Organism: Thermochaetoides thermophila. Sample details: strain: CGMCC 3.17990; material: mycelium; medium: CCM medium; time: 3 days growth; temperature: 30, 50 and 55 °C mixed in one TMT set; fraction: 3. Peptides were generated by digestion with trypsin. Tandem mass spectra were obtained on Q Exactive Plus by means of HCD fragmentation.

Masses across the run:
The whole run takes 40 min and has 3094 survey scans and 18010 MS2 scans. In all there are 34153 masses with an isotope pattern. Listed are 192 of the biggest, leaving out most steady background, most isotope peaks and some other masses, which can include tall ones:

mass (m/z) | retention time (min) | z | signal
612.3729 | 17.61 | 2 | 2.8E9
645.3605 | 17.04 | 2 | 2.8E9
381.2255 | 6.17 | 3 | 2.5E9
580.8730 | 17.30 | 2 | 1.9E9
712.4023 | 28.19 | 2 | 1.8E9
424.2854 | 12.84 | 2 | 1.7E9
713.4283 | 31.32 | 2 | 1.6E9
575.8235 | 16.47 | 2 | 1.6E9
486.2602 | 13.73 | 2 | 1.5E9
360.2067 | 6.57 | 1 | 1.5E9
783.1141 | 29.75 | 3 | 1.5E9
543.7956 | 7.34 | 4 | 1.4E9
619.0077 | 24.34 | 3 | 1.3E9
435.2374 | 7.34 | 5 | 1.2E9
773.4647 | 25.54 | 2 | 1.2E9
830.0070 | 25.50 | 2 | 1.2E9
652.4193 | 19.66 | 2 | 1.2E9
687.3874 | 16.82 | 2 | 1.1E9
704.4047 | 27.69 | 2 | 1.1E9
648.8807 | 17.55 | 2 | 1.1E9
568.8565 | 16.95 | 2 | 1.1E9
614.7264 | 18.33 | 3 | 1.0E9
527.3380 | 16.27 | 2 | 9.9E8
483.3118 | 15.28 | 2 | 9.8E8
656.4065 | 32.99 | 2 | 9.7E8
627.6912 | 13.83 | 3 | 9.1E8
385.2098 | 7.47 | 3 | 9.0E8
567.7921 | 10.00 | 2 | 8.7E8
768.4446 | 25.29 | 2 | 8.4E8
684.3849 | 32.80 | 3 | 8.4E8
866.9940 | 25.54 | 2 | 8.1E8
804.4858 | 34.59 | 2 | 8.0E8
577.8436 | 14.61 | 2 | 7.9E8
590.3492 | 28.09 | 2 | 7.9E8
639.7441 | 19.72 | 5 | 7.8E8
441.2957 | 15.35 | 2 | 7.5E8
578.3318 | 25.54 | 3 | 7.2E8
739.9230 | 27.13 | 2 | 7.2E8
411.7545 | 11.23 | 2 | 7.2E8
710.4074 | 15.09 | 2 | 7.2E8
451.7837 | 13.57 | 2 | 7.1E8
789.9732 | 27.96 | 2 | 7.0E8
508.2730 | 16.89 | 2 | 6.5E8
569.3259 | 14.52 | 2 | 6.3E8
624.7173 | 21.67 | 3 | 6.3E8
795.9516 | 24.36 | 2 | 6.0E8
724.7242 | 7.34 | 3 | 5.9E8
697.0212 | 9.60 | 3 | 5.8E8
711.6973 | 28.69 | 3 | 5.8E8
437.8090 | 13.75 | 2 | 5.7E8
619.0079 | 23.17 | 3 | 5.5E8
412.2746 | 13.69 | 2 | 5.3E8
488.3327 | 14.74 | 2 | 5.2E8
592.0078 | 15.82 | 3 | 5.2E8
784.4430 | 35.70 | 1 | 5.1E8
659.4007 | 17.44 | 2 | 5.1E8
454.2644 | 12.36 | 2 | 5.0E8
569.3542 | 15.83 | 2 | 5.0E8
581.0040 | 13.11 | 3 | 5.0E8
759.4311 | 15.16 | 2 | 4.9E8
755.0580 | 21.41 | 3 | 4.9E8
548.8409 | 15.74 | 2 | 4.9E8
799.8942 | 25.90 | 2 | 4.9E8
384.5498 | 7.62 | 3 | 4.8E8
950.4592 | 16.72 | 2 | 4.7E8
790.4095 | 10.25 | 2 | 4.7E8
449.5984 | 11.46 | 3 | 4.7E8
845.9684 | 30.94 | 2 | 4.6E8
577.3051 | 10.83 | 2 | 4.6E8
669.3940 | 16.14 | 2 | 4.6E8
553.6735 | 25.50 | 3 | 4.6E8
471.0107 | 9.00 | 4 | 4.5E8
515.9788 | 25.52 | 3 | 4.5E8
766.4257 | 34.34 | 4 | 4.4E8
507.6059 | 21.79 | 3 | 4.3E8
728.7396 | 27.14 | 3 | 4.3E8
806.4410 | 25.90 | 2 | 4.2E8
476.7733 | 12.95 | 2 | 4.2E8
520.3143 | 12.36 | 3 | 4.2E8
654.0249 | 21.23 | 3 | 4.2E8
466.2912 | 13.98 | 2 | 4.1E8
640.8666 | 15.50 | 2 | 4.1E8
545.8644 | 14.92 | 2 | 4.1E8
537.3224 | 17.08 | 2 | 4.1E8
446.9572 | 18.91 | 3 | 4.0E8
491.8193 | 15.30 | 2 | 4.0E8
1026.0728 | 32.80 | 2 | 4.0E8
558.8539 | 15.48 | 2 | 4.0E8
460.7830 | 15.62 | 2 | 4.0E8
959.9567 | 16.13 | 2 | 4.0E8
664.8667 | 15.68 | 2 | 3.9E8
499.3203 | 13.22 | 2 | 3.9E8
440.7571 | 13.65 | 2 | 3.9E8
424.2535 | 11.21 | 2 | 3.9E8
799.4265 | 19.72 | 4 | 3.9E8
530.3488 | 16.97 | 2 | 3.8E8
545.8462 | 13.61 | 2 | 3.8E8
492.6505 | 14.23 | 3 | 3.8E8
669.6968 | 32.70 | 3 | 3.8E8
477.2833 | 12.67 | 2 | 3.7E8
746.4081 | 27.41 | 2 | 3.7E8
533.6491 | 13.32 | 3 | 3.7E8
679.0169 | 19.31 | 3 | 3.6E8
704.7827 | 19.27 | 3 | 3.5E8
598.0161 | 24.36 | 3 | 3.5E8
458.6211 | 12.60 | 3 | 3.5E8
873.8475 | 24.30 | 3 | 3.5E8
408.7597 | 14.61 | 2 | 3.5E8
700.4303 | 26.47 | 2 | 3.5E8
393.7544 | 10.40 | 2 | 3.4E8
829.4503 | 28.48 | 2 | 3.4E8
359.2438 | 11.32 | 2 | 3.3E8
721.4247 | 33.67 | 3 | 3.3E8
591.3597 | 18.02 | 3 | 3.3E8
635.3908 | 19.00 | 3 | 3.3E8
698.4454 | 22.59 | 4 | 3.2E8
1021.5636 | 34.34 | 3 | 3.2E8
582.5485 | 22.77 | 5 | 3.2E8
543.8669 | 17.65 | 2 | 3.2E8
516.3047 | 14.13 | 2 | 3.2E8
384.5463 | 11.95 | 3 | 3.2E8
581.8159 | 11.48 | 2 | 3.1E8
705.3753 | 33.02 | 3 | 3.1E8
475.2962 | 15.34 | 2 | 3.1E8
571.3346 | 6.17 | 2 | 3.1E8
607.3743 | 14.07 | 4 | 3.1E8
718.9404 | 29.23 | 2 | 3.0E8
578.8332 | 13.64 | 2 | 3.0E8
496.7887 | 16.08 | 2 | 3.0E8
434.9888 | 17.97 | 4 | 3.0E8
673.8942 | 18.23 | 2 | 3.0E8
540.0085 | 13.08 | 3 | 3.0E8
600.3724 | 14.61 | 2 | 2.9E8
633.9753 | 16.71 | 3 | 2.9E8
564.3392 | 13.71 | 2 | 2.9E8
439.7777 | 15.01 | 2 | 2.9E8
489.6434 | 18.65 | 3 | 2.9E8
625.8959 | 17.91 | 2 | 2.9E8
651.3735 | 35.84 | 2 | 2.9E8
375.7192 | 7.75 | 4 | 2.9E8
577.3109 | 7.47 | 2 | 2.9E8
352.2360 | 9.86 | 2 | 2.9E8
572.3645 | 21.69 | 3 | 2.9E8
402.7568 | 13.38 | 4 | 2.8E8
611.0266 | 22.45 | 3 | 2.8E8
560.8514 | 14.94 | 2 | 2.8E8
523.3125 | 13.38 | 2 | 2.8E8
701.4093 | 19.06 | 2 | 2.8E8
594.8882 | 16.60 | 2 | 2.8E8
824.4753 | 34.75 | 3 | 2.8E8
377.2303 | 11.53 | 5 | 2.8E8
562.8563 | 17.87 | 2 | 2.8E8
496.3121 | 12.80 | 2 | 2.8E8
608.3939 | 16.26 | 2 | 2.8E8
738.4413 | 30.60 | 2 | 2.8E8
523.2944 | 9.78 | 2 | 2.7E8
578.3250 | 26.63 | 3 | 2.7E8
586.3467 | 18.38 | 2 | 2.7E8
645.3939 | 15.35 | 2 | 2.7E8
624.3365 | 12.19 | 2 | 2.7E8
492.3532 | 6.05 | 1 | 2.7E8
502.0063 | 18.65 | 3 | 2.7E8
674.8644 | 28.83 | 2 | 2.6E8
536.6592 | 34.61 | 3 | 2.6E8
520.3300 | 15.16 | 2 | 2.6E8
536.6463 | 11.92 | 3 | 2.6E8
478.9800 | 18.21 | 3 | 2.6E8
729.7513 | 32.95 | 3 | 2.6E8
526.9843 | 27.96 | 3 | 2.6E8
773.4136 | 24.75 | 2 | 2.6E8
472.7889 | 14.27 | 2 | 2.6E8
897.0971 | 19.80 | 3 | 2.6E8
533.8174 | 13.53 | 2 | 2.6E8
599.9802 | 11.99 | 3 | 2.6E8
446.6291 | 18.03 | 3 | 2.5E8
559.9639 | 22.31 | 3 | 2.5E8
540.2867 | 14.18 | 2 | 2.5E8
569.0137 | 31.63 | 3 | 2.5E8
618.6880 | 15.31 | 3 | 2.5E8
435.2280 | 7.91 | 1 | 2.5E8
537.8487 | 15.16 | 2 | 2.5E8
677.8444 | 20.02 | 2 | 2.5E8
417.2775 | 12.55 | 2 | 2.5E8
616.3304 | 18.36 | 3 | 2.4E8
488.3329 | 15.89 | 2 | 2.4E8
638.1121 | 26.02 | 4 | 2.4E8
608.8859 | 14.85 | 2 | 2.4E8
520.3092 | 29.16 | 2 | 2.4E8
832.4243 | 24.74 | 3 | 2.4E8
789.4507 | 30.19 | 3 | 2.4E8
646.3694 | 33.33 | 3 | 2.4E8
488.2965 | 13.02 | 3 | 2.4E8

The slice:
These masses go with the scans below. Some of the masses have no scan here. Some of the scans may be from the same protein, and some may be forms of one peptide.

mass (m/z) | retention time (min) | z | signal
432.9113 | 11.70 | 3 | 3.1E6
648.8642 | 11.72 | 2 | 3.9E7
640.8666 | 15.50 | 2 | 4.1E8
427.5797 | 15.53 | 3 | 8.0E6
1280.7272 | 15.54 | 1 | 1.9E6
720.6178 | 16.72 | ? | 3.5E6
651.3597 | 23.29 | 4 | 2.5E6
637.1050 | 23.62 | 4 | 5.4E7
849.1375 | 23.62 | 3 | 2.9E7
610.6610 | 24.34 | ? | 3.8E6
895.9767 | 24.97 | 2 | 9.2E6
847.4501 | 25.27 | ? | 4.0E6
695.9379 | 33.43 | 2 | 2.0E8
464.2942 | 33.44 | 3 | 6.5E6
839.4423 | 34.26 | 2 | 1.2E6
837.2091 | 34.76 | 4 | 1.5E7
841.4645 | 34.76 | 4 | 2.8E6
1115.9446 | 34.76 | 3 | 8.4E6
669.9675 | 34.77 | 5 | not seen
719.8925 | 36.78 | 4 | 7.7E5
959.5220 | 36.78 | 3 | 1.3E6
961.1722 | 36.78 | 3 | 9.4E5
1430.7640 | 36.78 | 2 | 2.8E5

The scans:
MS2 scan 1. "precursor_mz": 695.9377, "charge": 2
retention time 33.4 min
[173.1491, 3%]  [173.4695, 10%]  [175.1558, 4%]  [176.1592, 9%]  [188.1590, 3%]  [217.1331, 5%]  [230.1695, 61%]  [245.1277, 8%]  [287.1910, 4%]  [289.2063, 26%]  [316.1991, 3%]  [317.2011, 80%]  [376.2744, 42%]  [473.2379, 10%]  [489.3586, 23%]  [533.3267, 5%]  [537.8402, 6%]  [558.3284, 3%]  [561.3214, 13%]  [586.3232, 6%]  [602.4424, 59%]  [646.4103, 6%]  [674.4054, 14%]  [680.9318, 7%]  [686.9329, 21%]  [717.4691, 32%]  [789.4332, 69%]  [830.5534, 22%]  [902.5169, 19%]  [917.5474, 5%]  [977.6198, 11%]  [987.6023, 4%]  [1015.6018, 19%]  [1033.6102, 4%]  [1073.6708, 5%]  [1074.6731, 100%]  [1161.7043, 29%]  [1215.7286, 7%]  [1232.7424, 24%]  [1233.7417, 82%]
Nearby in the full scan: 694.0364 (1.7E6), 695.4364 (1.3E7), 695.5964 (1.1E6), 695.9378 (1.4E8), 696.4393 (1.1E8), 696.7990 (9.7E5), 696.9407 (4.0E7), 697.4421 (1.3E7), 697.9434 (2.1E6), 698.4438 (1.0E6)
Shortlist:
  (+229.16)-SPFLDLLK(+229.16)	firm, 99%
Assignments:
[173.1491, 3%][?]  [173.4695, 10%][?]  [175.1558, 4%][?]  [176.1592, 9%][?]  [188.1590, 3%][?]  [217.1331, 5%][PF-CO internal]  [230.1695, 61%][whole tag]  [245.1277, 8%][PF internal]  [287.1910, 4%][?]  [289.2063, 26%][a(1)]  [316.1991, 3%][?]  [317.2011, 80%][b(1)]  [376.2744, 42%][y(1)]  [473.2379, 10%][PFLD internal]  [489.3586, 23%][y(2)]  [533.3267, 5%][a(3)]  [537.8402, 6%][y(7)++]  [558.3284, 3%][?]  [561.3214, 13%][b(3)]  [586.3232, 6%][PFLDL internal]  [602.4424, 59%][y(3)]  [646.4103, 6%][a(4)]  [674.4054, 14%][b(4)]  [680.9318, 7%][?]  [686.9329, 21%][precursor-H2O++]  [717.4691, 32%][y(4)]  [789.4332, 69%][b(5)]  [830.5534, 22%][y(5)]  [902.5169, 19%][b(6)]  [917.5474, 5%][?]  [977.6198, 11%][y(6)]  [987.6023, 4%][a(7)]  [1015.6018, 19%][b(7)]  [1033.6102, 4%][?]  [1073.6708, 5%][?]  [1074.6731, 100%][y(7)]  [1161.7043, 29%][?]  [1215.7286, 7%][?]  [1232.7424, 24%][?]  [1233.7417, 82%][?]

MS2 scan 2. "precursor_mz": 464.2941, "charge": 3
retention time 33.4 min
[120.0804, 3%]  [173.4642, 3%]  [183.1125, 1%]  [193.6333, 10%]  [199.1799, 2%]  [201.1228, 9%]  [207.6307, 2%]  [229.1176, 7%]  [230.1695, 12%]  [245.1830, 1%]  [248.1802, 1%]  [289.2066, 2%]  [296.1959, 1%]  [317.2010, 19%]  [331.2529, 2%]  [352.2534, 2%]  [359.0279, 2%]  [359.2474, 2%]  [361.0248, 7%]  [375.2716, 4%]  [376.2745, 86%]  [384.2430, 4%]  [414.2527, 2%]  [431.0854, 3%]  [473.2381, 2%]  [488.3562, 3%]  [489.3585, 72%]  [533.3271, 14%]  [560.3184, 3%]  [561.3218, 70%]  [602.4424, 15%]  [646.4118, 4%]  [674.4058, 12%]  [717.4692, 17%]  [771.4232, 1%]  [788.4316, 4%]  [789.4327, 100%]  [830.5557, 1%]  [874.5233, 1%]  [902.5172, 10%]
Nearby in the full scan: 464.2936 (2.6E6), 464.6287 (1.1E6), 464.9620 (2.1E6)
The same neutral mass as scan 1, in a different charge state and at about the same time. Recurring here: that scan's b(4), b(5), b(6), y(1), y(2), y(3), y(4) and y(5).
Shortlist:
  (+229.16)-SPFLDLLK(+229.16)	firm, 99%
Assignments:
[120.0804, 3%][immonium F]  [173.4642, 3%][?]  [183.1125, 1%][?]  [193.6333, 10%][?]  [199.1799, 2%][?]  [201.1228, 9%][LD-CO internal]  [207.6307, 2%][?]  [229.1176, 7%][LD internal]  [230.1695, 12%][whole tag]  [245.1830, 1%][y(2)++]  [248.1802, 1%][?]  [289.2066, 2%][a(1)]  [296.1959, 1%][?]  [317.2010, 19%][b(1)]  [331.2529, 2%][?]  [352.2534, 2%][?]  [359.0279, 2%][?]  [359.2474, 2%][y(1)-NH3]  [361.0248, 7%][?]  [375.2716, 4%][?]  [376.2745, 86%][y(1)]  [384.2430, 4%][?]  [414.2527, 2%][b(2)]  [431.0854, 3%][?]  [473.2381, 2%][PFLD internal]  [488.3562, 3%][?]  [489.3585, 72%][y(2)]  [533.3271, 14%][a(3)]  [560.3184, 3%][?]  [561.3218, 70%][b(3)]  [602.4424, 15%][y(3)]  [646.4118, 4%][a(4)]  [674.4058, 12%][b(4)]  [717.4692, 17%][y(4)]  [771.4232, 1%][b(5)-H2O]  [788.4316, 4%][?]  [789.4327, 100%][b(5)]  [830.5557, 1%][y(5)]  [874.5233, 1%][a(6)]  [902.5172, 10%][b(6)]

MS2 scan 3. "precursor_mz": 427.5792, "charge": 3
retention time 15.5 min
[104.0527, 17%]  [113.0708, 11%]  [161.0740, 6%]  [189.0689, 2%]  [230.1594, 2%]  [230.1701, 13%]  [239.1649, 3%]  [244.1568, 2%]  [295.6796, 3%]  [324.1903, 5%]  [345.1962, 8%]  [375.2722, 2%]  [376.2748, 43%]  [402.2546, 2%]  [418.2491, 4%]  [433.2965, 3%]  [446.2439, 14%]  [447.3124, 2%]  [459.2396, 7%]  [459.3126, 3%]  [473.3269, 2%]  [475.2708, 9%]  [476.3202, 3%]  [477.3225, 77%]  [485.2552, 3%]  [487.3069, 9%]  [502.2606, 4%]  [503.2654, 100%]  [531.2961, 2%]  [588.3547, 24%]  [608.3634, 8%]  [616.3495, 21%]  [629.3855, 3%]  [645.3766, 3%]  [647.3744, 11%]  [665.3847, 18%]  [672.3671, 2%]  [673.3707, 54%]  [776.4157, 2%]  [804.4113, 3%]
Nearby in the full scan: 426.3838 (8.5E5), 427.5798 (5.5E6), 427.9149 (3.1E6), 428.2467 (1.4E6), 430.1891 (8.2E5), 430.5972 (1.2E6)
Shortlist:
  (+229.16)-DTGIGMTK(+229.16)	firm, 99%
Assignments:
[104.0527, 17%][immonium M]  [113.0708, 11%][?]  [161.0740, 6%][GM-CO internal]  [189.0689, 2%][GM internal]  [230.1594, 2%][y(2)-H2O++]  [230.1701, 13%][whole tag]  [239.1649, 3%][y(2)++]  [244.1568, 2%][?]  [295.6796, 3%][y(3)-H2O++]  [324.1903, 5%][y(4)-H2O++]  [345.1962, 8%][b(1)]  [375.2722, 2%][?]  [376.2748, 43%][y(1)]  [402.2546, 2%][?]  [418.2491, 4%][y(6)++]  [433.2965, 3%][?]  [446.2439, 14%][b(2)]  [447.3124, 2%][?]  [459.2396, 7%][?]  [459.3126, 3%][y(2)-H2O]  [473.3269, 2%][?]  [475.2708, 9%][a(3)]  [476.3202, 3%][?]  [477.3225, 77%][y(2)]  [485.2552, 3%][b(3)-H2O]  [487.3069, 9%][?]  [502.2606, 4%][?]  [503.2654, 100%][b(3)]  [531.2961, 2%][?]  [588.3547, 24%][a(4)]  [608.3634, 8%][y(3)]  [616.3495, 21%][b(4)]  [629.3855, 3%][?]  [645.3766, 3%][a(5)]  [647.3744, 11%][y(4)-H2O]  [665.3847, 18%][y(4)]  [672.3671, 2%][?]  [673.3707, 54%][b(5)]  [776.4157, 2%][a(6)]  [804.4113, 3%][b(6)]

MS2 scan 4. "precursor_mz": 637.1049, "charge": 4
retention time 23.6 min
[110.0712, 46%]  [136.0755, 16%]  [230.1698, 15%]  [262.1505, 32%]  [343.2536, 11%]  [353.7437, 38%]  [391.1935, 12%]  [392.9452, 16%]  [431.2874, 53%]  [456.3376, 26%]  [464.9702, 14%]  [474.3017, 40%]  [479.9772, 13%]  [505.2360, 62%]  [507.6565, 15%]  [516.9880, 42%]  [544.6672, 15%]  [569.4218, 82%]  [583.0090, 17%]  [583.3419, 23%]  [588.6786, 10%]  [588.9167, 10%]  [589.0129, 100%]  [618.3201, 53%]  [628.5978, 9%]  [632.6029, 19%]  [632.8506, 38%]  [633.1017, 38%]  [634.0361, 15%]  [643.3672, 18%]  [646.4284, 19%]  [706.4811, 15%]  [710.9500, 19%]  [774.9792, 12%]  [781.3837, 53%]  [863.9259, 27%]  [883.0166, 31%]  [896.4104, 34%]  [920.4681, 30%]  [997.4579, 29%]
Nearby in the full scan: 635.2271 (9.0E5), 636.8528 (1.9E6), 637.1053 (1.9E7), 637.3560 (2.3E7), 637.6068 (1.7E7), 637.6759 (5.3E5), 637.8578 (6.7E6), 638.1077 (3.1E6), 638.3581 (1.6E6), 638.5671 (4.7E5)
Shortlist:
  (+229.16)-IILHLK(+229.16)DEQTDYLNESR	firm, 99%
Assignments:
[110.0712, 46%][immonium H]  [136.0755, 16%][immonium Y]  [230.1698, 15%][whole tag]  [262.1505, 32%][y(2)]  [343.2536, 11%][b(1)]  [353.7437, 38%][b(4)++]  [391.1935, 12%][y(3)]  [392.9452, 16%][b(6)+++]  [431.2874, 53%][b(7)+++]  [456.3376, 26%][b(2)]  [464.9702, 14%][?]  [474.3017, 40%][b(8)+++]  [479.9772, 13%][?]  [505.2360, 62%][y(4)]  [507.6565, 15%][?]  [516.9880, 42%][b(9)+++]  [544.6672, 15%][?]  [569.4218, 82%][b(3)]  [583.0090, 17%][?]  [583.3419, 23%][?]  [588.6786, 10%][?]  [588.9167, 10%][b(6)++]  [589.0129, 100%][b(11)+++]  [618.3201, 53%][y(5)]  [628.5978, 9%][?]  [632.6029, 19%][precursor-H2O++++]  [632.8506, 38%][precursor-NH3++++]  [633.1017, 38%][precursor-NH3++++ 13C]  [634.0361, 15%][?]  [643.3672, 18%][b(12)+++]  [646.4284, 19%][b(7)++]  [706.4811, 15%][b(4)]  [710.9500, 19%][b(8)++]  [774.9792, 12%][b(9)++]  [781.3837, 53%][y(6)]  [863.9259, 27%][y(12)++]  [883.0166, 31%][b(11)++]  [896.4104, 34%][y(7)]  [920.4681, 30%][y(13)++]  [997.4579, 29%][y(8)]

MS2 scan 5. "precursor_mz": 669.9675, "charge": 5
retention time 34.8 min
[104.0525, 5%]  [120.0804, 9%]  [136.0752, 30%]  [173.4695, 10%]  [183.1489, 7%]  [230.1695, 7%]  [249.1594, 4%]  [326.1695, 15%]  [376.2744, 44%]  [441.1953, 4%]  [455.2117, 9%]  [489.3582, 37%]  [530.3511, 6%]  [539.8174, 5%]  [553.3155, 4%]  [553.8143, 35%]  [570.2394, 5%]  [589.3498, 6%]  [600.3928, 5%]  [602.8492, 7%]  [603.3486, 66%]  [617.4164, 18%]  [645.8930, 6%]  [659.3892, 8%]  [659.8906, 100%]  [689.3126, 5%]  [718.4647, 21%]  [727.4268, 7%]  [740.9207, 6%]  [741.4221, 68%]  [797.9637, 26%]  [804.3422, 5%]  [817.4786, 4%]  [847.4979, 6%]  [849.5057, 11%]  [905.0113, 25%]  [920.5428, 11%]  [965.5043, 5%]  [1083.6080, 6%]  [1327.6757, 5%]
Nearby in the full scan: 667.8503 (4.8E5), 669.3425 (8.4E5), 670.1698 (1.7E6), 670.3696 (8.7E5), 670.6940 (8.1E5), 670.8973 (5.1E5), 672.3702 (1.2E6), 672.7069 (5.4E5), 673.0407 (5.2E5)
Shortlist:
  (+229.16)-EK(+229.16)NFEVLYLVDPIDEYAMTQLK(+229.16)	firm, 99%
Assignments:
[104.0525, 5%][immonium M]  [120.0804, 9%][immonium F]  [136.0752, 30%][immonium Y]  [173.4695, 10%][?]  [183.1489, 7%][?]  [230.1695, 7%][whole tag]  [249.1594, 4%][?]  [326.1695, 15%][DPI internal]  [376.2744, 44%][y(1)]  [441.1953, 4%][DPID internal]  [455.2117, 9%][PIDE internal]  [489.3582, 37%][y(2)]  [530.3511, 6%][?]  [539.8174, 5%][?]  [553.3155, 4%][?]  [553.8143, 35%][b(5)++]  [570.2394, 5%][?]  [589.3498, 6%][?]  [600.3928, 5%][y(3)-NH3]  [602.8492, 7%][?]  [603.3486, 66%][b(6)++]  [617.4164, 18%][y(3)]  [645.8930, 6%][?]  [659.3892, 8%][?]  [659.8906, 100%][b(7)++]  [689.3126, 5%][PIDEYA internal]  [718.4647, 21%][y(4)]  [727.4268, 7%][?]  [740.9207, 6%][?]  [741.4221, 68%][b(8)++]  [797.9637, 26%][b(9)++]  [804.3422, 5%][?]  [817.4786, 4%][?]  [847.4979, 6%][b(10)++]  [849.5057, 11%][y(5)]  [905.0113, 25%][b(11)++]  [920.5428, 11%][y(6)]  [965.5043, 5%][?]  [1083.6080, 6%][y(7)]  [1327.6757, 5%][y(9)]

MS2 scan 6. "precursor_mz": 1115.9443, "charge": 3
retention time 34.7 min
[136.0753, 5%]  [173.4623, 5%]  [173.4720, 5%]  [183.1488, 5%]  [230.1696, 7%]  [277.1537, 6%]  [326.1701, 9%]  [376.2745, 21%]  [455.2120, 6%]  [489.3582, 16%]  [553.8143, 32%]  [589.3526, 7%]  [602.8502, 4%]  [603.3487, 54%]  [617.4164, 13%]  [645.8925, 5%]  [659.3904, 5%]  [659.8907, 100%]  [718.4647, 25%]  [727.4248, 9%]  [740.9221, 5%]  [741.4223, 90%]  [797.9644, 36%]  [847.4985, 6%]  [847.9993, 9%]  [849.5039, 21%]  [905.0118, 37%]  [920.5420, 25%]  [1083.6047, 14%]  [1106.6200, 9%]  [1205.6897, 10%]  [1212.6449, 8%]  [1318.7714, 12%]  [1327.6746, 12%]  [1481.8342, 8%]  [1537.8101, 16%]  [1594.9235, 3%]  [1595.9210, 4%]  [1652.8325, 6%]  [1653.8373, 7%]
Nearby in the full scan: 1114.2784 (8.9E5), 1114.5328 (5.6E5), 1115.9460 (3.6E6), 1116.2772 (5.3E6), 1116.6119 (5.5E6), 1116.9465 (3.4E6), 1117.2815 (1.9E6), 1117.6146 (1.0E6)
The same neutral mass as scan 5, at another charge and at about the same time. Recurring here: that scan's y(1), y(2), y(3), y(4), y(5), y(6), y(7) and y(9).
Shortlist:
  (+229.16)-EK(+229.16)NFEVLYLVDPIDEYAMTQLK(+229.16)	firm, 99%
Assignments:
[136.0753, 5%][immonium Y]  [173.4623, 5%][?]  [173.4720, 5%][?]  [183.1488, 5%][?]  [230.1696, 7%][whole tag]  [277.1537, 6%][LY internal]  [326.1701, 9%][DPI internal]  [376.2745, 21%][y(1)]  [455.2120, 6%][PIDE internal]  [489.3582, 16%][y(2)]  [553.8143, 32%][b(5)++]  [589.3526, 7%][?]  [602.8502, 4%][?]  [603.3487, 54%][b(6)++]  [617.4164, 13%][y(3)]  [645.8925, 5%][?]  [659.3904, 5%][?]  [659.8907, 100%][b(7)++]  [718.4647, 25%][y(4)]  [727.4248, 9%][?]  [740.9221, 5%][?]  [741.4223, 90%][b(8)++]  [797.9644, 36%][b(9)++]  [847.4985, 6%][b(10)++]  [847.9993, 9%][b(10)++ 13C]  [849.5039, 21%][y(5)]  [905.0118, 37%][b(11)++]  [920.5420, 25%][y(6)]  [1083.6047, 14%][y(7)]  [1106.6200, 9%][b(5)]  [1205.6897, 10%][b(6)]  [1212.6449, 8%][y(8)]  [1318.7714, 12%][b(7)]  [1327.6746, 12%][y(9)]  [1481.8342, 8%][b(8)]  [1537.8101, 16%][y(11)]  [1594.9235, 3%][b(9)]  [1595.9210, 4%][b(9) 13C]  [1652.8325, 6%][y(12)]  [1653.8373, 7%][y(12) 13C]

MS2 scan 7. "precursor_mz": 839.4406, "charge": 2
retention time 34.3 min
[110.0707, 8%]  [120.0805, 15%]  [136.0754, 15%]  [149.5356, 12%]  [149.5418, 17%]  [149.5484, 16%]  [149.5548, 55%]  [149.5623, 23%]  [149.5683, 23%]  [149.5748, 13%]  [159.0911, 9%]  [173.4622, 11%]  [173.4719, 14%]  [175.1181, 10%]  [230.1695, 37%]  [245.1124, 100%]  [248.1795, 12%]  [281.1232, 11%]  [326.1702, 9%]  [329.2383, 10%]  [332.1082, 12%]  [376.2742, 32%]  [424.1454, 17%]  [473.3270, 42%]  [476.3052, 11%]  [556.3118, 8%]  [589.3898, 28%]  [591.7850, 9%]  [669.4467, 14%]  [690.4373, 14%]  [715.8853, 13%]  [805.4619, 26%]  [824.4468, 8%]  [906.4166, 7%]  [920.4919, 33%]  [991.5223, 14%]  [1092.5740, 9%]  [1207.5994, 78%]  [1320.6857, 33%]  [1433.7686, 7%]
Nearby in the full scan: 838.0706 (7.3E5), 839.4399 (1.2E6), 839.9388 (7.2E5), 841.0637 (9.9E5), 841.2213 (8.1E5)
Shortlist:
  (+229.16)-VFITDDATDLIPE	firm, 99%
Assignments:
[110.0707, 8%][?]  [120.0805, 15%][immonium F]  [136.0754, 15%][?]  [149.5356, 12%][?]  [149.5418, 17%][?]  [149.5484, 16%][?]  [149.5548, 55%][?]  [149.5623, 23%][?]  [149.5683, 23%][?]  [149.5748, 13%][?]  [159.0911, 9%][?]  [173.4622, 11%][?]  [173.4719, 14%][?]  [175.1181, 10%][?]  [230.1695, 37%][whole tag]  [245.1124, 100%][y(2)]  [248.1795, 12%][?]  [281.1232, 11%][?]  [326.1702, 9%][?]  [329.2383, 10%][b(1)]  [332.1082, 12%][TDD internal]  [376.2742, 32%][?]  [424.1454, 17%][?]  [473.3270, 42%][?]  [476.3052, 11%][b(2)]  [556.3118, 8%][?]  [589.3898, 28%][b(3)]  [591.7850, 9%][?]  [669.4467, 14%][?]  [690.4373, 14%][b(4)]  [715.8853, 13%][?]  [805.4619, 26%][b(5)]  [824.4468, 8%][?]  [906.4166, 7%][?]  [920.4919, 33%][b(6)]  [991.5223, 14%][b(7)]  [1092.5740, 9%][b(8)]  [1207.5994, 78%][b(9)]  [1320.6857, 33%][b(10)]  [1433.7686, 7%][b(11)]

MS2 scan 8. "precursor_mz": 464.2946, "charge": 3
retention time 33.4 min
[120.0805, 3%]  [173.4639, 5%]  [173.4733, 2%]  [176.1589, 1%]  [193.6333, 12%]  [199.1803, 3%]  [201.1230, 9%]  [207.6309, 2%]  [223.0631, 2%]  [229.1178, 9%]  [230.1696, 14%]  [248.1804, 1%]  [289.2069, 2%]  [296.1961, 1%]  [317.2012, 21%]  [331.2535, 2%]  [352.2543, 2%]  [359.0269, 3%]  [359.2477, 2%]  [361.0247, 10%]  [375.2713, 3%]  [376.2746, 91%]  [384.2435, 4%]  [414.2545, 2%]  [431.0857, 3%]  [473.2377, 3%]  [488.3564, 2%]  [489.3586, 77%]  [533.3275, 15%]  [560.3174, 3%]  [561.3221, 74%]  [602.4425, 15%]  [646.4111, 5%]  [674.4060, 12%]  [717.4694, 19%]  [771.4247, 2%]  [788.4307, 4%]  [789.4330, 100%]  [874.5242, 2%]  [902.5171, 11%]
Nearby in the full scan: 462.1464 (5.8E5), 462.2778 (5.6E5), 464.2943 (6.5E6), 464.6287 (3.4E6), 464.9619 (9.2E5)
Same neutral mass as scan 1, at another charge and at about the same time. Recurring here: that scan's b(3), b(4), b(5), b(6), y(1), y(2), y(3) and y(4).
Shortlist:
  (+229.16)-SPFLDLLK(+229.16)	firm, 99%
Assignments:
[120.0805, 3%][immonium F]  [173.4639, 5%][?]  [173.4733, 2%][?]  [176.1589, 1%][?]  [193.6333, 12%][?]  [199.1803, 3%][?]  [201.1230, 9%][LD-CO internal]  [207.6309, 2%][?]  [223.0631, 2%][?]  [229.1178, 9%][LD internal]  [230.1696, 14%][whole tag]  [248.1804, 1%][?]  [289.2069, 2%][a(1)]  [296.1961, 1%][?]  [317.2012, 21%][b(1)]  [331.2535, 2%][?]  [352.2543, 2%][?]  [359.0269, 3%][?]  [359.2477, 2%][y(1)-NH3]  [361.0247, 10%][?]  [375.2713, 3%][?]  [376.2746, 91%][y(1)]  [384.2435, 4%][?]  [414.2545, 2%][b(2)]  [431.0857, 3%][?]  [473.2377, 3%][PFLD internal]  [488.3564, 2%][?]  [489.3586, 77%][y(2)]  [533.3275, 15%][a(3)]  [560.3174, 3%][?]  [561.3221, 74%][b(3)]  [602.4425, 15%][y(3)]  [646.4111, 5%][a(4)]  [674.4060, 12%][b(4)]  [717.4694, 19%][y(4)]  [771.4247, 2%][b(5)-H2O]  [788.4307, 4%][?]  [789.4330, 100%][b(5)]  [874.5242, 2%][a(6)]  [902.5171, 11%][b(6)]

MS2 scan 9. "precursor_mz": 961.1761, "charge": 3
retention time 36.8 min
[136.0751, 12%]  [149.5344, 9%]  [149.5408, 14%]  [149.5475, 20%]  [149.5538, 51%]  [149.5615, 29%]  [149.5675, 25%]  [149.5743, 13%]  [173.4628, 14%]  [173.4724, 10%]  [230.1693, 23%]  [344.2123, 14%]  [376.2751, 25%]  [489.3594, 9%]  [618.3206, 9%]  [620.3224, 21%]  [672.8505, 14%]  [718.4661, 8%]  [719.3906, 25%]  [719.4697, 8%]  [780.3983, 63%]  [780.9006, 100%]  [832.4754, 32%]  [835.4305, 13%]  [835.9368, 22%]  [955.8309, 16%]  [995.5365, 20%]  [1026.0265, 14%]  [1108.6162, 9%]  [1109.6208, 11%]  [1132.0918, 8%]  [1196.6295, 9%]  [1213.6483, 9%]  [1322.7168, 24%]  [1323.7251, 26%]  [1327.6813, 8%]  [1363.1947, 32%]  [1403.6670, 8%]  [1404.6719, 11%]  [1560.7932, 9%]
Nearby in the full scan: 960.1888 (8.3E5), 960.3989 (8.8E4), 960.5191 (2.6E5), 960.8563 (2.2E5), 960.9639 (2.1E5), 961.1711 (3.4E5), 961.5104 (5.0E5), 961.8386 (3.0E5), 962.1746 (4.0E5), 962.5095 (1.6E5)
Shortlist: no reliable match

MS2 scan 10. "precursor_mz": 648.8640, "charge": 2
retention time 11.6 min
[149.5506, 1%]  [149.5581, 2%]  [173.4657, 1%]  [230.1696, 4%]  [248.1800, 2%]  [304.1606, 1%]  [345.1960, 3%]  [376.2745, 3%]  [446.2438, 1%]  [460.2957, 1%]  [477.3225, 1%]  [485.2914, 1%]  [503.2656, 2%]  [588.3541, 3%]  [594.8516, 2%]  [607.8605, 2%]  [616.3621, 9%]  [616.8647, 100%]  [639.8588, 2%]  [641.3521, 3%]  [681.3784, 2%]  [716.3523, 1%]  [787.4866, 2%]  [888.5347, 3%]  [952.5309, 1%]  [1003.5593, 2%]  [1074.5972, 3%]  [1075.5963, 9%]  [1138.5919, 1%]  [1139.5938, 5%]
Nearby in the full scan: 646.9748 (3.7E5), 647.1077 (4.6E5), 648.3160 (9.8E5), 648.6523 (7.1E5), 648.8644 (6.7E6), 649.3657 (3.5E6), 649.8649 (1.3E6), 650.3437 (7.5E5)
Compared with scan 3, this peptide measures about 16.00 Da heavier. Shared peaks include scan 3's b(1), b(2), b(3), y(1) and y(2). Shifted by that mass: that scan's y(4) to 681.38.
Shortlist:
  (+229.16)-DTGIGM(+15.99)TK(+229.16)	good, 90%
Assignments:
[149.5506, 1%][?]  [149.5581, 2%][?]  [173.4657, 1%][?]  [230.1696, 4%][whole tag]  [248.1800, 2%][?]  [304.1606, 1%][?]  [345.1960, 3%][b(1)]  [376.2745, 3%][y(1)]  [446.2438, 1%][b(2)]  [460.2957, 1%][y(2)-NH3]  [477.3225, 1%][y(2)]  [485.2914, 1%][?]  [503.2656, 2%][b(3)]  [588.3541, 3%][?]  [594.8516, 2%][?]  [607.8605, 2%][?]  [616.3621, 9%][?]  [616.8647, 100%][precursor-CH4SO++]  [639.8588, 2%][precursor-H2O++]  [641.3521, 3%][?]  [681.3784, 2%][y(4)]  [716.3523, 1%][?]  [787.4866, 2%][y(6)-CH4SO]  [888.5347, 3%][y(7)-CH4SO]  [952.5309, 1%][y(7)]  [1003.5593, 2%][?]  [1074.5972, 3%][?]  [1075.5963, 9%][?]  [1138.5919, 1%][?]  [1139.5938, 5%][?]

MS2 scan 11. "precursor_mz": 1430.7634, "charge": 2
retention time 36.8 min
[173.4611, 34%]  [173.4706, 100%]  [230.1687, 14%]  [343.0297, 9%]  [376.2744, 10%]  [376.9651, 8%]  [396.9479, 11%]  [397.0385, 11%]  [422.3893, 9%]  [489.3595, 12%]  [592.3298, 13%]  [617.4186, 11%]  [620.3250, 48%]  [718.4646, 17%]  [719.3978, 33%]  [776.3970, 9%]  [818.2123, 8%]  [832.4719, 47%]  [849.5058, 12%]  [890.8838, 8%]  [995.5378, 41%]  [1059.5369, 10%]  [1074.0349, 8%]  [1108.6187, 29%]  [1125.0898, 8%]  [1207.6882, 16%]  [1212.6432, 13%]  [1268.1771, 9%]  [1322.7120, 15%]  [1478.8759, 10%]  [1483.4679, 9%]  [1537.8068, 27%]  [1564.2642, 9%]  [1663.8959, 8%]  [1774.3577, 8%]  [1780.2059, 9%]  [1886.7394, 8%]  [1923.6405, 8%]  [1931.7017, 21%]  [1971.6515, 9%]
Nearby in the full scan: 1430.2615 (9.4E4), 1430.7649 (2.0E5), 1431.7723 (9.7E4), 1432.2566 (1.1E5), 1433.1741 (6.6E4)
Shortlist:
  (+229.16)-NFEVLYLVDPIDEYAMTQLK(+229.16) picked at isotope +1	firm, 99%
Assignments:
[173.4611, 34%][?]  [173.4706, 100%][?]  [230.1687, 14%][whole tag]  [343.0297, 9%][?]  [376.2744, 10%][y(1)]  [376.9651, 8%][?]  [396.9479, 11%][?]  [397.0385, 11%][?]  [422.3893, 9%][?]  [489.3595, 12%][y(2)]  [592.3298, 13%][a(3)]  [617.4186, 11%][y(3)]  [620.3250, 48%][b(3)]  [718.4646, 17%][y(4)]  [719.3978, 33%][b(4)]  [776.3970, 9%][?]  [818.2123, 8%][?]  [832.4719, 47%][b(5)]  [849.5058, 12%][y(5)]  [890.8838, 8%][?]  [995.5378, 41%][b(6)]  [1059.5369, 10%][?]  [1074.0349, 8%][?]  [1108.6187, 29%][b(7)]  [1125.0898, 8%][?]  [1207.6882, 16%][b(8)]  [1212.6432, 13%][y(8)]  [1268.1771, 9%][?]  [1322.7120, 15%][b(9)]  [1478.8759, 10%][?]  [1483.4679, 9%][?]  [1537.8068, 27%][y(11)]  [1564.2642, 9%][?]  [1663.8959, 8%][?]  [1774.3577, 8%][?]  [1780.2059, 9%][?]  [1886.7394, 8%][?]  [1923.6405, 8%][?]  [1931.7017, 21%][?]  [1971.6515, 9%][?]

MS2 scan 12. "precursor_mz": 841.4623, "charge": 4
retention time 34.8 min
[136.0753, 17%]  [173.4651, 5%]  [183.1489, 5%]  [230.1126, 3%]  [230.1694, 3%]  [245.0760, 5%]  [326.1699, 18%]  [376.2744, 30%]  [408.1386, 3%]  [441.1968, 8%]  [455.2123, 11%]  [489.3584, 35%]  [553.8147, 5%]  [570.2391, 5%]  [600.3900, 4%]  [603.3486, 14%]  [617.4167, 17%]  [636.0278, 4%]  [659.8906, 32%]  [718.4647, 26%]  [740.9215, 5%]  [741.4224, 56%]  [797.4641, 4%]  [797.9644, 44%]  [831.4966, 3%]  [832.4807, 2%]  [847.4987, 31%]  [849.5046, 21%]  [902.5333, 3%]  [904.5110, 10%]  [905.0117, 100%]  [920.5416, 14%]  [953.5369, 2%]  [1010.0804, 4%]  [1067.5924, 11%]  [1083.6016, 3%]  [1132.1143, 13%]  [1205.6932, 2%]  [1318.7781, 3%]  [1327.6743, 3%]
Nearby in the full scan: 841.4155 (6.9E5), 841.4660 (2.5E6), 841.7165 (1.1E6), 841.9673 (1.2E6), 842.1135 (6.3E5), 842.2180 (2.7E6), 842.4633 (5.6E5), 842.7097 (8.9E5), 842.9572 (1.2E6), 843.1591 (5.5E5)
Shortlist:
  (+229.16)-EK(+229.16)NFEVLYLVDP(+15.99)IDEYAMTQLK(+229.16) picked at isotope +1	fair, 80%
  (+229.16)-EK(+229.16)NFEVLYLVDPIDEYAM(+15.99)TQLK(+229.16) picked at isotope +1	speculative, 15%
Assignments (top candidate):
[136.0753, 17%][immonium Y]  [173.4651, 5%][?]  [183.1489, 5%][?]  [230.1126, 3%][TQ internal]  [230.1694, 3%][whole tag]  [245.0760, 5%][DE internal]  [326.1699, 18%][?]  [376.2744, 30%][y(1)]  [408.1386, 3%][DEY internal]  [441.1968, 8%][?]  [455.2123, 11%][?]  [489.3584, 35%][y(2)]  [553.8147, 5%][b(5)++]  [570.2391, 5%][?]  [600.3900, 4%][y(3)-NH3]  [603.3486, 14%][b(6)++]  [617.4167, 17%][y(3)]  [636.0278, 4%][?]  [659.8906, 32%][b(7)++]  [718.4647, 26%][y(4)]  [740.9215, 5%][?]  [741.4224, 56%][b(8)++]  [797.4641, 4%][?]  [797.9644, 44%][b(9)++]  [831.4966, 3%][y(5)-H2O]  [832.4807, 2%][y(5)-NH3]  [847.4987, 31%][b(10)++]  [849.5046, 21%][y(5)]  [902.5333, 3%][y(6)-H2O]  [904.5110, 10%][?]  [905.0117, 100%][b(11)++]  [920.5416, 14%][y(6)]  [953.5369, 2%][?]  [1010.0804, 4%][?]  [1067.5924, 11%][?]  [1083.6016, 3%][y(7)]  [1132.1143, 13%][?]  [1205.6932, 2%][b(6)]  [1318.7781, 3%][b(7)]  [1327.6743, 3%][y(9)]

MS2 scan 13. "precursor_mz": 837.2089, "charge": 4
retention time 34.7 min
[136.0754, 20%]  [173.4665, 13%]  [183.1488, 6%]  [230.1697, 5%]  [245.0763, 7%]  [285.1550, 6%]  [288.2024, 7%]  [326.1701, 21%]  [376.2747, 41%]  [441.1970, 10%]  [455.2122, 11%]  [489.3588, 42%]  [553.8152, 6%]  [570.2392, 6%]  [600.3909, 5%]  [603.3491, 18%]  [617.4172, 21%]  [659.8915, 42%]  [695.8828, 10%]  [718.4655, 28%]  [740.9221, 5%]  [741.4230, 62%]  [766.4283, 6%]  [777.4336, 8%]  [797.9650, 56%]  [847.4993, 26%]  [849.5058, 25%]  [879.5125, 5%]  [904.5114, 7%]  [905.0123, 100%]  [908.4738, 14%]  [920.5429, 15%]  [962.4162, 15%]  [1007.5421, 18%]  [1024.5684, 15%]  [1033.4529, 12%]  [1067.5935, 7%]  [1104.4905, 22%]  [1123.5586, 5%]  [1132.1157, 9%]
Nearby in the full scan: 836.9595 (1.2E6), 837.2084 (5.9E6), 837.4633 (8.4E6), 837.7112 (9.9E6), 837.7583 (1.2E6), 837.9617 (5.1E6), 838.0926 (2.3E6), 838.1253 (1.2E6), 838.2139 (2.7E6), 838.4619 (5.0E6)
The same neutral mass as scan 6, at another charge and at about the same time. Shared peaks include that scan's b(10)++, b(11)++, y(1), y(2), y(3), y(4), y(5) and y(6).
Shortlist:
  (+229.16)-EK(+229.16)NFEVLYLVDPIDEYAMTQLK(+229.16)	firm, 99%
Assignments:
[136.0754, 20%][immonium Y]  [173.4665, 13%][?]  [183.1488, 6%][?]  [230.1697, 5%][whole tag]  [245.0763, 7%][DE internal]  [285.1550, 6%][?]  [288.2024, 7%][?]  [326.1701, 21%][DPI internal]  [376.2747, 41%][y(1)]  [441.1970, 10%][DPID internal]  [455.2122, 11%][PIDE internal]  [489.3588, 42%][y(2)]  [553.8152, 6%][b(5)++]  [570.2392, 6%][?]  [600.3909, 5%][y(3)-NH3]  [603.3491, 18%][b(6)++]  [617.4172, 21%][y(3)]  [659.8915, 42%][b(7)++]  [695.8828, 10%][?]  [718.4655, 28%][y(4)]  [740.9221, 5%][?]  [741.4230, 62%][b(8)++]  [766.4283, 6%][?]  [777.4336, 8%][?]  [797.9650, 56%][b(9)++]  [847.4993, 26%][b(10)++]  [849.5058, 25%][y(5)]  [879.5125, 5%][?]  [904.5114, 7%][?]  [905.0123, 100%][b(11)++]  [908.4738, 14%][?]  [920.5429, 15%][y(6)]  [962.4162, 15%][?]  [1007.5421, 18%][?]  [1024.5684, 15%][?]  [1033.4529, 12%][?]  [1067.5935, 7%][b(14)++]  [1104.4905, 22%][?]  [1123.5586, 5%][?]  [1132.1157, 9%][b(15)++]

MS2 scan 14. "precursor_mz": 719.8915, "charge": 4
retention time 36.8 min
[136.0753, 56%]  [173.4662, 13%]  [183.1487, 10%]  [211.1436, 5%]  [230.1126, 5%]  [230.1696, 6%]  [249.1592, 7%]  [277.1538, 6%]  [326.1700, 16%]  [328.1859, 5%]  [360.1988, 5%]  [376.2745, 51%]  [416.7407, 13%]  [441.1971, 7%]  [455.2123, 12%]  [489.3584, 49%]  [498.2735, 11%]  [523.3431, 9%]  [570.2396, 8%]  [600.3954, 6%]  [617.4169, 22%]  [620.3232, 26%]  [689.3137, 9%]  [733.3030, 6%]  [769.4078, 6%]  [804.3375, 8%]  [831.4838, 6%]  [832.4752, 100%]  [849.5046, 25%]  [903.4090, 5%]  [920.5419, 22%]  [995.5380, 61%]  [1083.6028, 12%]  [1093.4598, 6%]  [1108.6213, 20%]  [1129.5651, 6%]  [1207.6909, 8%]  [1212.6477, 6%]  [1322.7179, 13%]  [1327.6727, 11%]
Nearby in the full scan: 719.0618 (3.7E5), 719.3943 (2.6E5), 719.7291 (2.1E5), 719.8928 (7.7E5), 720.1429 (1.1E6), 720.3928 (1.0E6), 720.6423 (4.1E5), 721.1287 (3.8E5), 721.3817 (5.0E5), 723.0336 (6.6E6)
Shortlist:
  (+229.16)-NFEVLYLVDP(+15.99)IDEYAMTQLK(+229.16) picked at isotope +1	good, 90%
Assignments:
[136.0753, 56%][immonium Y]  [173.4662, 13%][?]  [183.1487, 10%][?]  [211.1436, 5%][?]  [230.1126, 5%][TQ internal]  [230.1696, 6%][whole tag]  [249.1592, 7%][LY-CO internal]  [277.1538, 6%][LY internal]  [326.1700, 16%][?]  [328.1859, 5%][LVD internal]  [360.1988, 5%][?]  [376.2745, 51%][y(1)]  [416.7407, 13%][y(5)-NH3++]  [441.1971, 7%][?]  [455.2123, 12%][?]  [489.3584, 49%][y(2)]  [498.2735, 11%][?]  [523.3431, 9%][?]  [570.2396, 8%][?]  [600.3954, 6%][y(3)-NH3]  [617.4169, 22%][y(3)]  [620.3232, 26%][b(3)]  [689.3137, 9%][?]  [733.3030, 6%][?]  [769.4078, 6%][?]  [804.3375, 8%][?]  [831.4838, 6%][?]  [832.4752, 100%][b(5)]  [849.5046, 25%][y(5)]  [903.4090, 5%][?]  [920.5419, 22%][y(6)]  [995.5380, 61%][b(6)]  [1083.6028, 12%][y(7)]  [1093.4598, 6%][?]  [1108.6213, 20%][b(7)]  [1129.5651, 6%][?]  [1207.6909, 8%][b(8)]  [1212.6477, 6%][y(8)]  [1322.7179, 13%][b(9)]  [1327.6727, 11%][y(9)]

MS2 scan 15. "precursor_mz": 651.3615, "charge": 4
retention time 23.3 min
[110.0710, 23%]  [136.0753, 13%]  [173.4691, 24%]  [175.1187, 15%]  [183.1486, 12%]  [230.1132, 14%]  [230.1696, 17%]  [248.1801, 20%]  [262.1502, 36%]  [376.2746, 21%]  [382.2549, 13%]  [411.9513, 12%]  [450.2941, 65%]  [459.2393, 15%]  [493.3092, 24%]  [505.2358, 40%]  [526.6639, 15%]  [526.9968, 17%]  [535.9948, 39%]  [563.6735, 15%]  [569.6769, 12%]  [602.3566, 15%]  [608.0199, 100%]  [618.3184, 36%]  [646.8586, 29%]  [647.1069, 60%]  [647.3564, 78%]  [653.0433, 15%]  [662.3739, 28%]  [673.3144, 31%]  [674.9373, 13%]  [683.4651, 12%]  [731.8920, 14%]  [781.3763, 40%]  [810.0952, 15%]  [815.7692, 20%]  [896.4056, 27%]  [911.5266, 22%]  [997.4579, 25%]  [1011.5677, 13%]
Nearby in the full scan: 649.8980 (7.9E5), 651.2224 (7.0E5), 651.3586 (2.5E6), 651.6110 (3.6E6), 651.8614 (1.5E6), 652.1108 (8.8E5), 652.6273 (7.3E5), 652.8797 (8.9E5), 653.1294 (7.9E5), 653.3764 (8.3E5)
Relative to scan 4, this peptide measures about 57.03 Da heavier. The peaks in common include that scan's y(2), y(4), y(5), y(6), y(7) and y(8). Moved by the same mass, divided by the ion's charge: scan 4's b(4)++ to 382.25, b(6)+++ to 411.95, b(7)++ to 674.94, b(7)+++ to 450.29, b(8)+++ to 493.31.
Shortlist:
  (+229.16)-IILH(+57.02)LK(+229.16)DEQTDYLNESR	fair, 70%
Assignments:
[110.0710, 23%][immonium H]  [136.0753, 13%][immonium Y]  [173.4691, 24%][?]  [175.1187, 15%][y(1)]  [183.1486, 12%][?]  [230.1132, 14%][QT internal]  [230.1696, 17%][whole tag]  [248.1801, 20%][?]  [262.1502, 36%][y(2)]  [376.2746, 21%][?]  [382.2549, 13%][b(4)++]  [411.9513, 12%][b(6)+++]  [450.2941, 65%][b(7)+++]  [459.2393, 15%][?]  [493.3092, 24%][b(8)+++]  [505.2358, 40%][y(4)]  [526.6639, 15%][?]  [526.9968, 17%][?]  [535.9948, 39%][b(9)+++]  [563.6735, 15%][?]  [569.6769, 12%][b(10)+++]  [602.3566, 15%][?]  [608.0199, 100%][b(11)+++]  [618.3184, 36%][y(5)]  [646.8586, 29%][precursor-H2O++++]  [647.1069, 60%][precursor-NH3++++]  [647.3564, 78%][precursor-NH3++++ 13C]  [653.0433, 15%][?]  [662.3739, 28%][b(12)+++]  [673.3144, 31%][?]  [674.9373, 13%][b(7)++]  [683.4651, 12%][?]  [731.8920, 14%][?]  [781.3763, 40%][y(6)]  [810.0952, 15%][?]  [815.7692, 20%][?]  [896.4056, 27%][y(7)]  [911.5266, 22%][b(11)++]  [997.4579, 25%][y(8)]  [1011.5677, 13%][?]

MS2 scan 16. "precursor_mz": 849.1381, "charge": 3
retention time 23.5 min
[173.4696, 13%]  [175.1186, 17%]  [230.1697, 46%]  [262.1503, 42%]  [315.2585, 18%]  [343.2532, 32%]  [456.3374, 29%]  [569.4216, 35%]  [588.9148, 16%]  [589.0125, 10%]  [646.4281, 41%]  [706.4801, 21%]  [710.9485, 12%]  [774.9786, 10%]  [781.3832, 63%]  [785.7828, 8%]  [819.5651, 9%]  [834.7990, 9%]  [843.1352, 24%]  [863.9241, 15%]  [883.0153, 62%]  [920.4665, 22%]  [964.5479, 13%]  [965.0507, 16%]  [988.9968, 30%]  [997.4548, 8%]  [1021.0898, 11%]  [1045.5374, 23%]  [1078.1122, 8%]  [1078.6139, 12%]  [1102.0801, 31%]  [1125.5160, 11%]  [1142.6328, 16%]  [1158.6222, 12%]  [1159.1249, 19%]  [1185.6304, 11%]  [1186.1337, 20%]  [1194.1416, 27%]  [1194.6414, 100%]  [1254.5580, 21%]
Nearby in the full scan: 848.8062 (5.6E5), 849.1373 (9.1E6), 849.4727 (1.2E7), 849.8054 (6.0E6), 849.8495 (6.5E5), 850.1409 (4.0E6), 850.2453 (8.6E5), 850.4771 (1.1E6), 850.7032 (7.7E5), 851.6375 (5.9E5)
The same neutral mass as scan 4, in a different charge state and at about the same time. The peaks in common include scan 4's b(8)++, b(9)++, b(11)++, y(2), y(6), y(8), y(12)++ and y(13)++.
Shortlist:
  (+229.16)-IILHLK(+229.16)DEQTDYLNESR	firm, 99%
Assignments:
[173.4696, 13%][?]  [175.1186, 17%][y(1)]  [230.1697, 46%][whole tag]  [262.1503, 42%][y(2)]  [315.2585, 18%][a(1)]  [343.2532, 32%][b(1)]  [456.3374, 29%][b(2)]  [569.4216, 35%][b(3)]  [588.9148, 16%][b(6)++]  [589.0125, 10%][?]  [646.4281, 41%][b(7)++]  [706.4801, 21%][b(4)]  [710.9485, 12%][b(8)++]  [774.9786, 10%][b(9)++]  [781.3832, 63%][y(6)]  [785.7828, 8%][?]  [819.5651, 9%][b(5)]  [834.7990, 9%][?]  [843.1352, 24%][precursor-H2O+++]  [863.9241, 15%][y(12)++]  [883.0153, 62%][b(11)++]  [920.4665, 22%][y(13)++]  [964.5479, 13%][b(12)++]  [965.0507, 16%][b(12)++ 13C]  [988.9968, 30%][y(14)++]  [997.4548, 8%][y(8)]  [1021.0898, 11%][b(13)++]  [1045.5374, 23%][y(15)++]  [1078.1122, 8%][b(14)++]  [1078.6139, 12%][b(14)++ 13C]  [1102.0801, 31%][y(16)++]  [1125.5160, 11%][y(9)]  [1142.6328, 16%][b(15)++]  [1158.6222, 12%][?]  [1159.1249, 19%][?]  [1185.6304, 11%][?]  [1186.1337, 20%][?]  [1194.1416, 27%][?]  [1194.6414, 100%][?]  [1254.5580, 21%][y(10)]

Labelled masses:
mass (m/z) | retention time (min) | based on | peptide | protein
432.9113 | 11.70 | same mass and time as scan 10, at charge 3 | (+229.16)-DTGIGM(+15.99)TK(+229.16) | Heat shock protein hsp90-like protein (G0SH15)
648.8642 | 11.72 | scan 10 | (+229.16)-DTGIGM(+15.99)TK(+229.16) | Heat shock protein hsp90-like protein (G0SH15)
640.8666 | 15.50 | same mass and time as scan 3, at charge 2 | (+229.16)-DTGIGMTK(+229.16) | Heat shock protein hsp90-like protein (G0SH15)
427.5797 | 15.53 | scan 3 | (+229.16)-DTGIGMTK(+229.16) | Heat shock protein hsp90-like protein (G0SH15)
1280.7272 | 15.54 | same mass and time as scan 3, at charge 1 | (+229.16)-DTGIGMTK(+229.16) | Heat shock protein hsp90-like protein (G0SH15)
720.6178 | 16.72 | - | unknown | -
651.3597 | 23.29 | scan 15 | (+229.16)-IILH(+57.02)LK(+229.16)DEQTDYLNESR (uncertain) | Heat shock protein hsp90-like protein (G0SH15), if the peptide is right
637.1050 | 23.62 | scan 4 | (+229.16)-IILHLK(+229.16)DEQTDYLNESR | Heat shock protein hsp90-like protein (G0SH15)
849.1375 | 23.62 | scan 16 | (+229.16)-IILHLK(+229.16)DEQTDYLNESR | Heat shock protein hsp90-like protein (G0SH15)
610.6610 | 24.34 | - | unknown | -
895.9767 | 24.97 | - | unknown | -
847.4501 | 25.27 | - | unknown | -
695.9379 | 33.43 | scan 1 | (+229.16)-SPFLDLLK(+229.16) | Heat shock protein hsp90-like protein (G0SH15)
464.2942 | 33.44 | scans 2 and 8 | (+229.16)-SPFLDLLK(+229.16) | Heat shock protein hsp90-like protein (G0SH15)
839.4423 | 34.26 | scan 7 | (+229.16)-VFITDDATDLIPE | Heat shock protein hsp90-like protein (G0SH15)
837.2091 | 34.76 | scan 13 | (+229.16)-EK(+229.16)NFEVLYLVDPIDEYAMTQLK(+229.16) | Heat shock protein hsp90-like protein (G0SH15)
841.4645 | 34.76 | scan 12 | (+229.16)-EK(+229.16)NFEVLYLVDP(+15.99)IDEYAMTQLK(+229.16) picked at isotope +1 (site uncertain) | Heat shock protein hsp90-like protein (G0SH15)
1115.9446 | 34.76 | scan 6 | (+229.16)-EK(+229.16)NFEVLYLVDPIDEYAMTQLK(+229.16) | Heat shock protein hsp90-like protein (G0SH15)
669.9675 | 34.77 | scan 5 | (+229.16)-EK(+229.16)NFEVLYLVDPIDEYAMTQLK(+229.16) | Heat shock protein hsp90-like protein (G0SH15)
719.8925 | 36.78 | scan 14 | (+229.16)-NFEVLYLVDP(+15.99)IDEYAMTQLK(+229.16) picked at isotope +1 | Heat shock protein hsp90-like protein (G0SH15)
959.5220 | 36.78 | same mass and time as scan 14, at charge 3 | (+229.16)-NFEVLYLVDP(+15.99)IDEYAMTQLK(+229.16) picked at isotope +1 | Heat shock protein hsp90-like protein (G0SH15)
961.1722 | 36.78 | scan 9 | unknown | -
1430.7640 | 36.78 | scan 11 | (+229.16)-NFEVLYLVDPIDEYAMTQLK(+229.16) picked at isotope +1 | Heat shock protein hsp90-like protein (G0SH15)

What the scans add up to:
- Scans 1, 2, 3, 4, 5, 6, 7, 8, 10, 11, 12, 13, 14 and 16: 6 peptides of Heat shock protein hsp90-like protein (CTHT_0068330, G0SH15, Chaetomium thermophilum). These scans cover residues 80-87, 174-190, 349-361 and 486-515 of its 709 residues. Scan 15 may belong here too.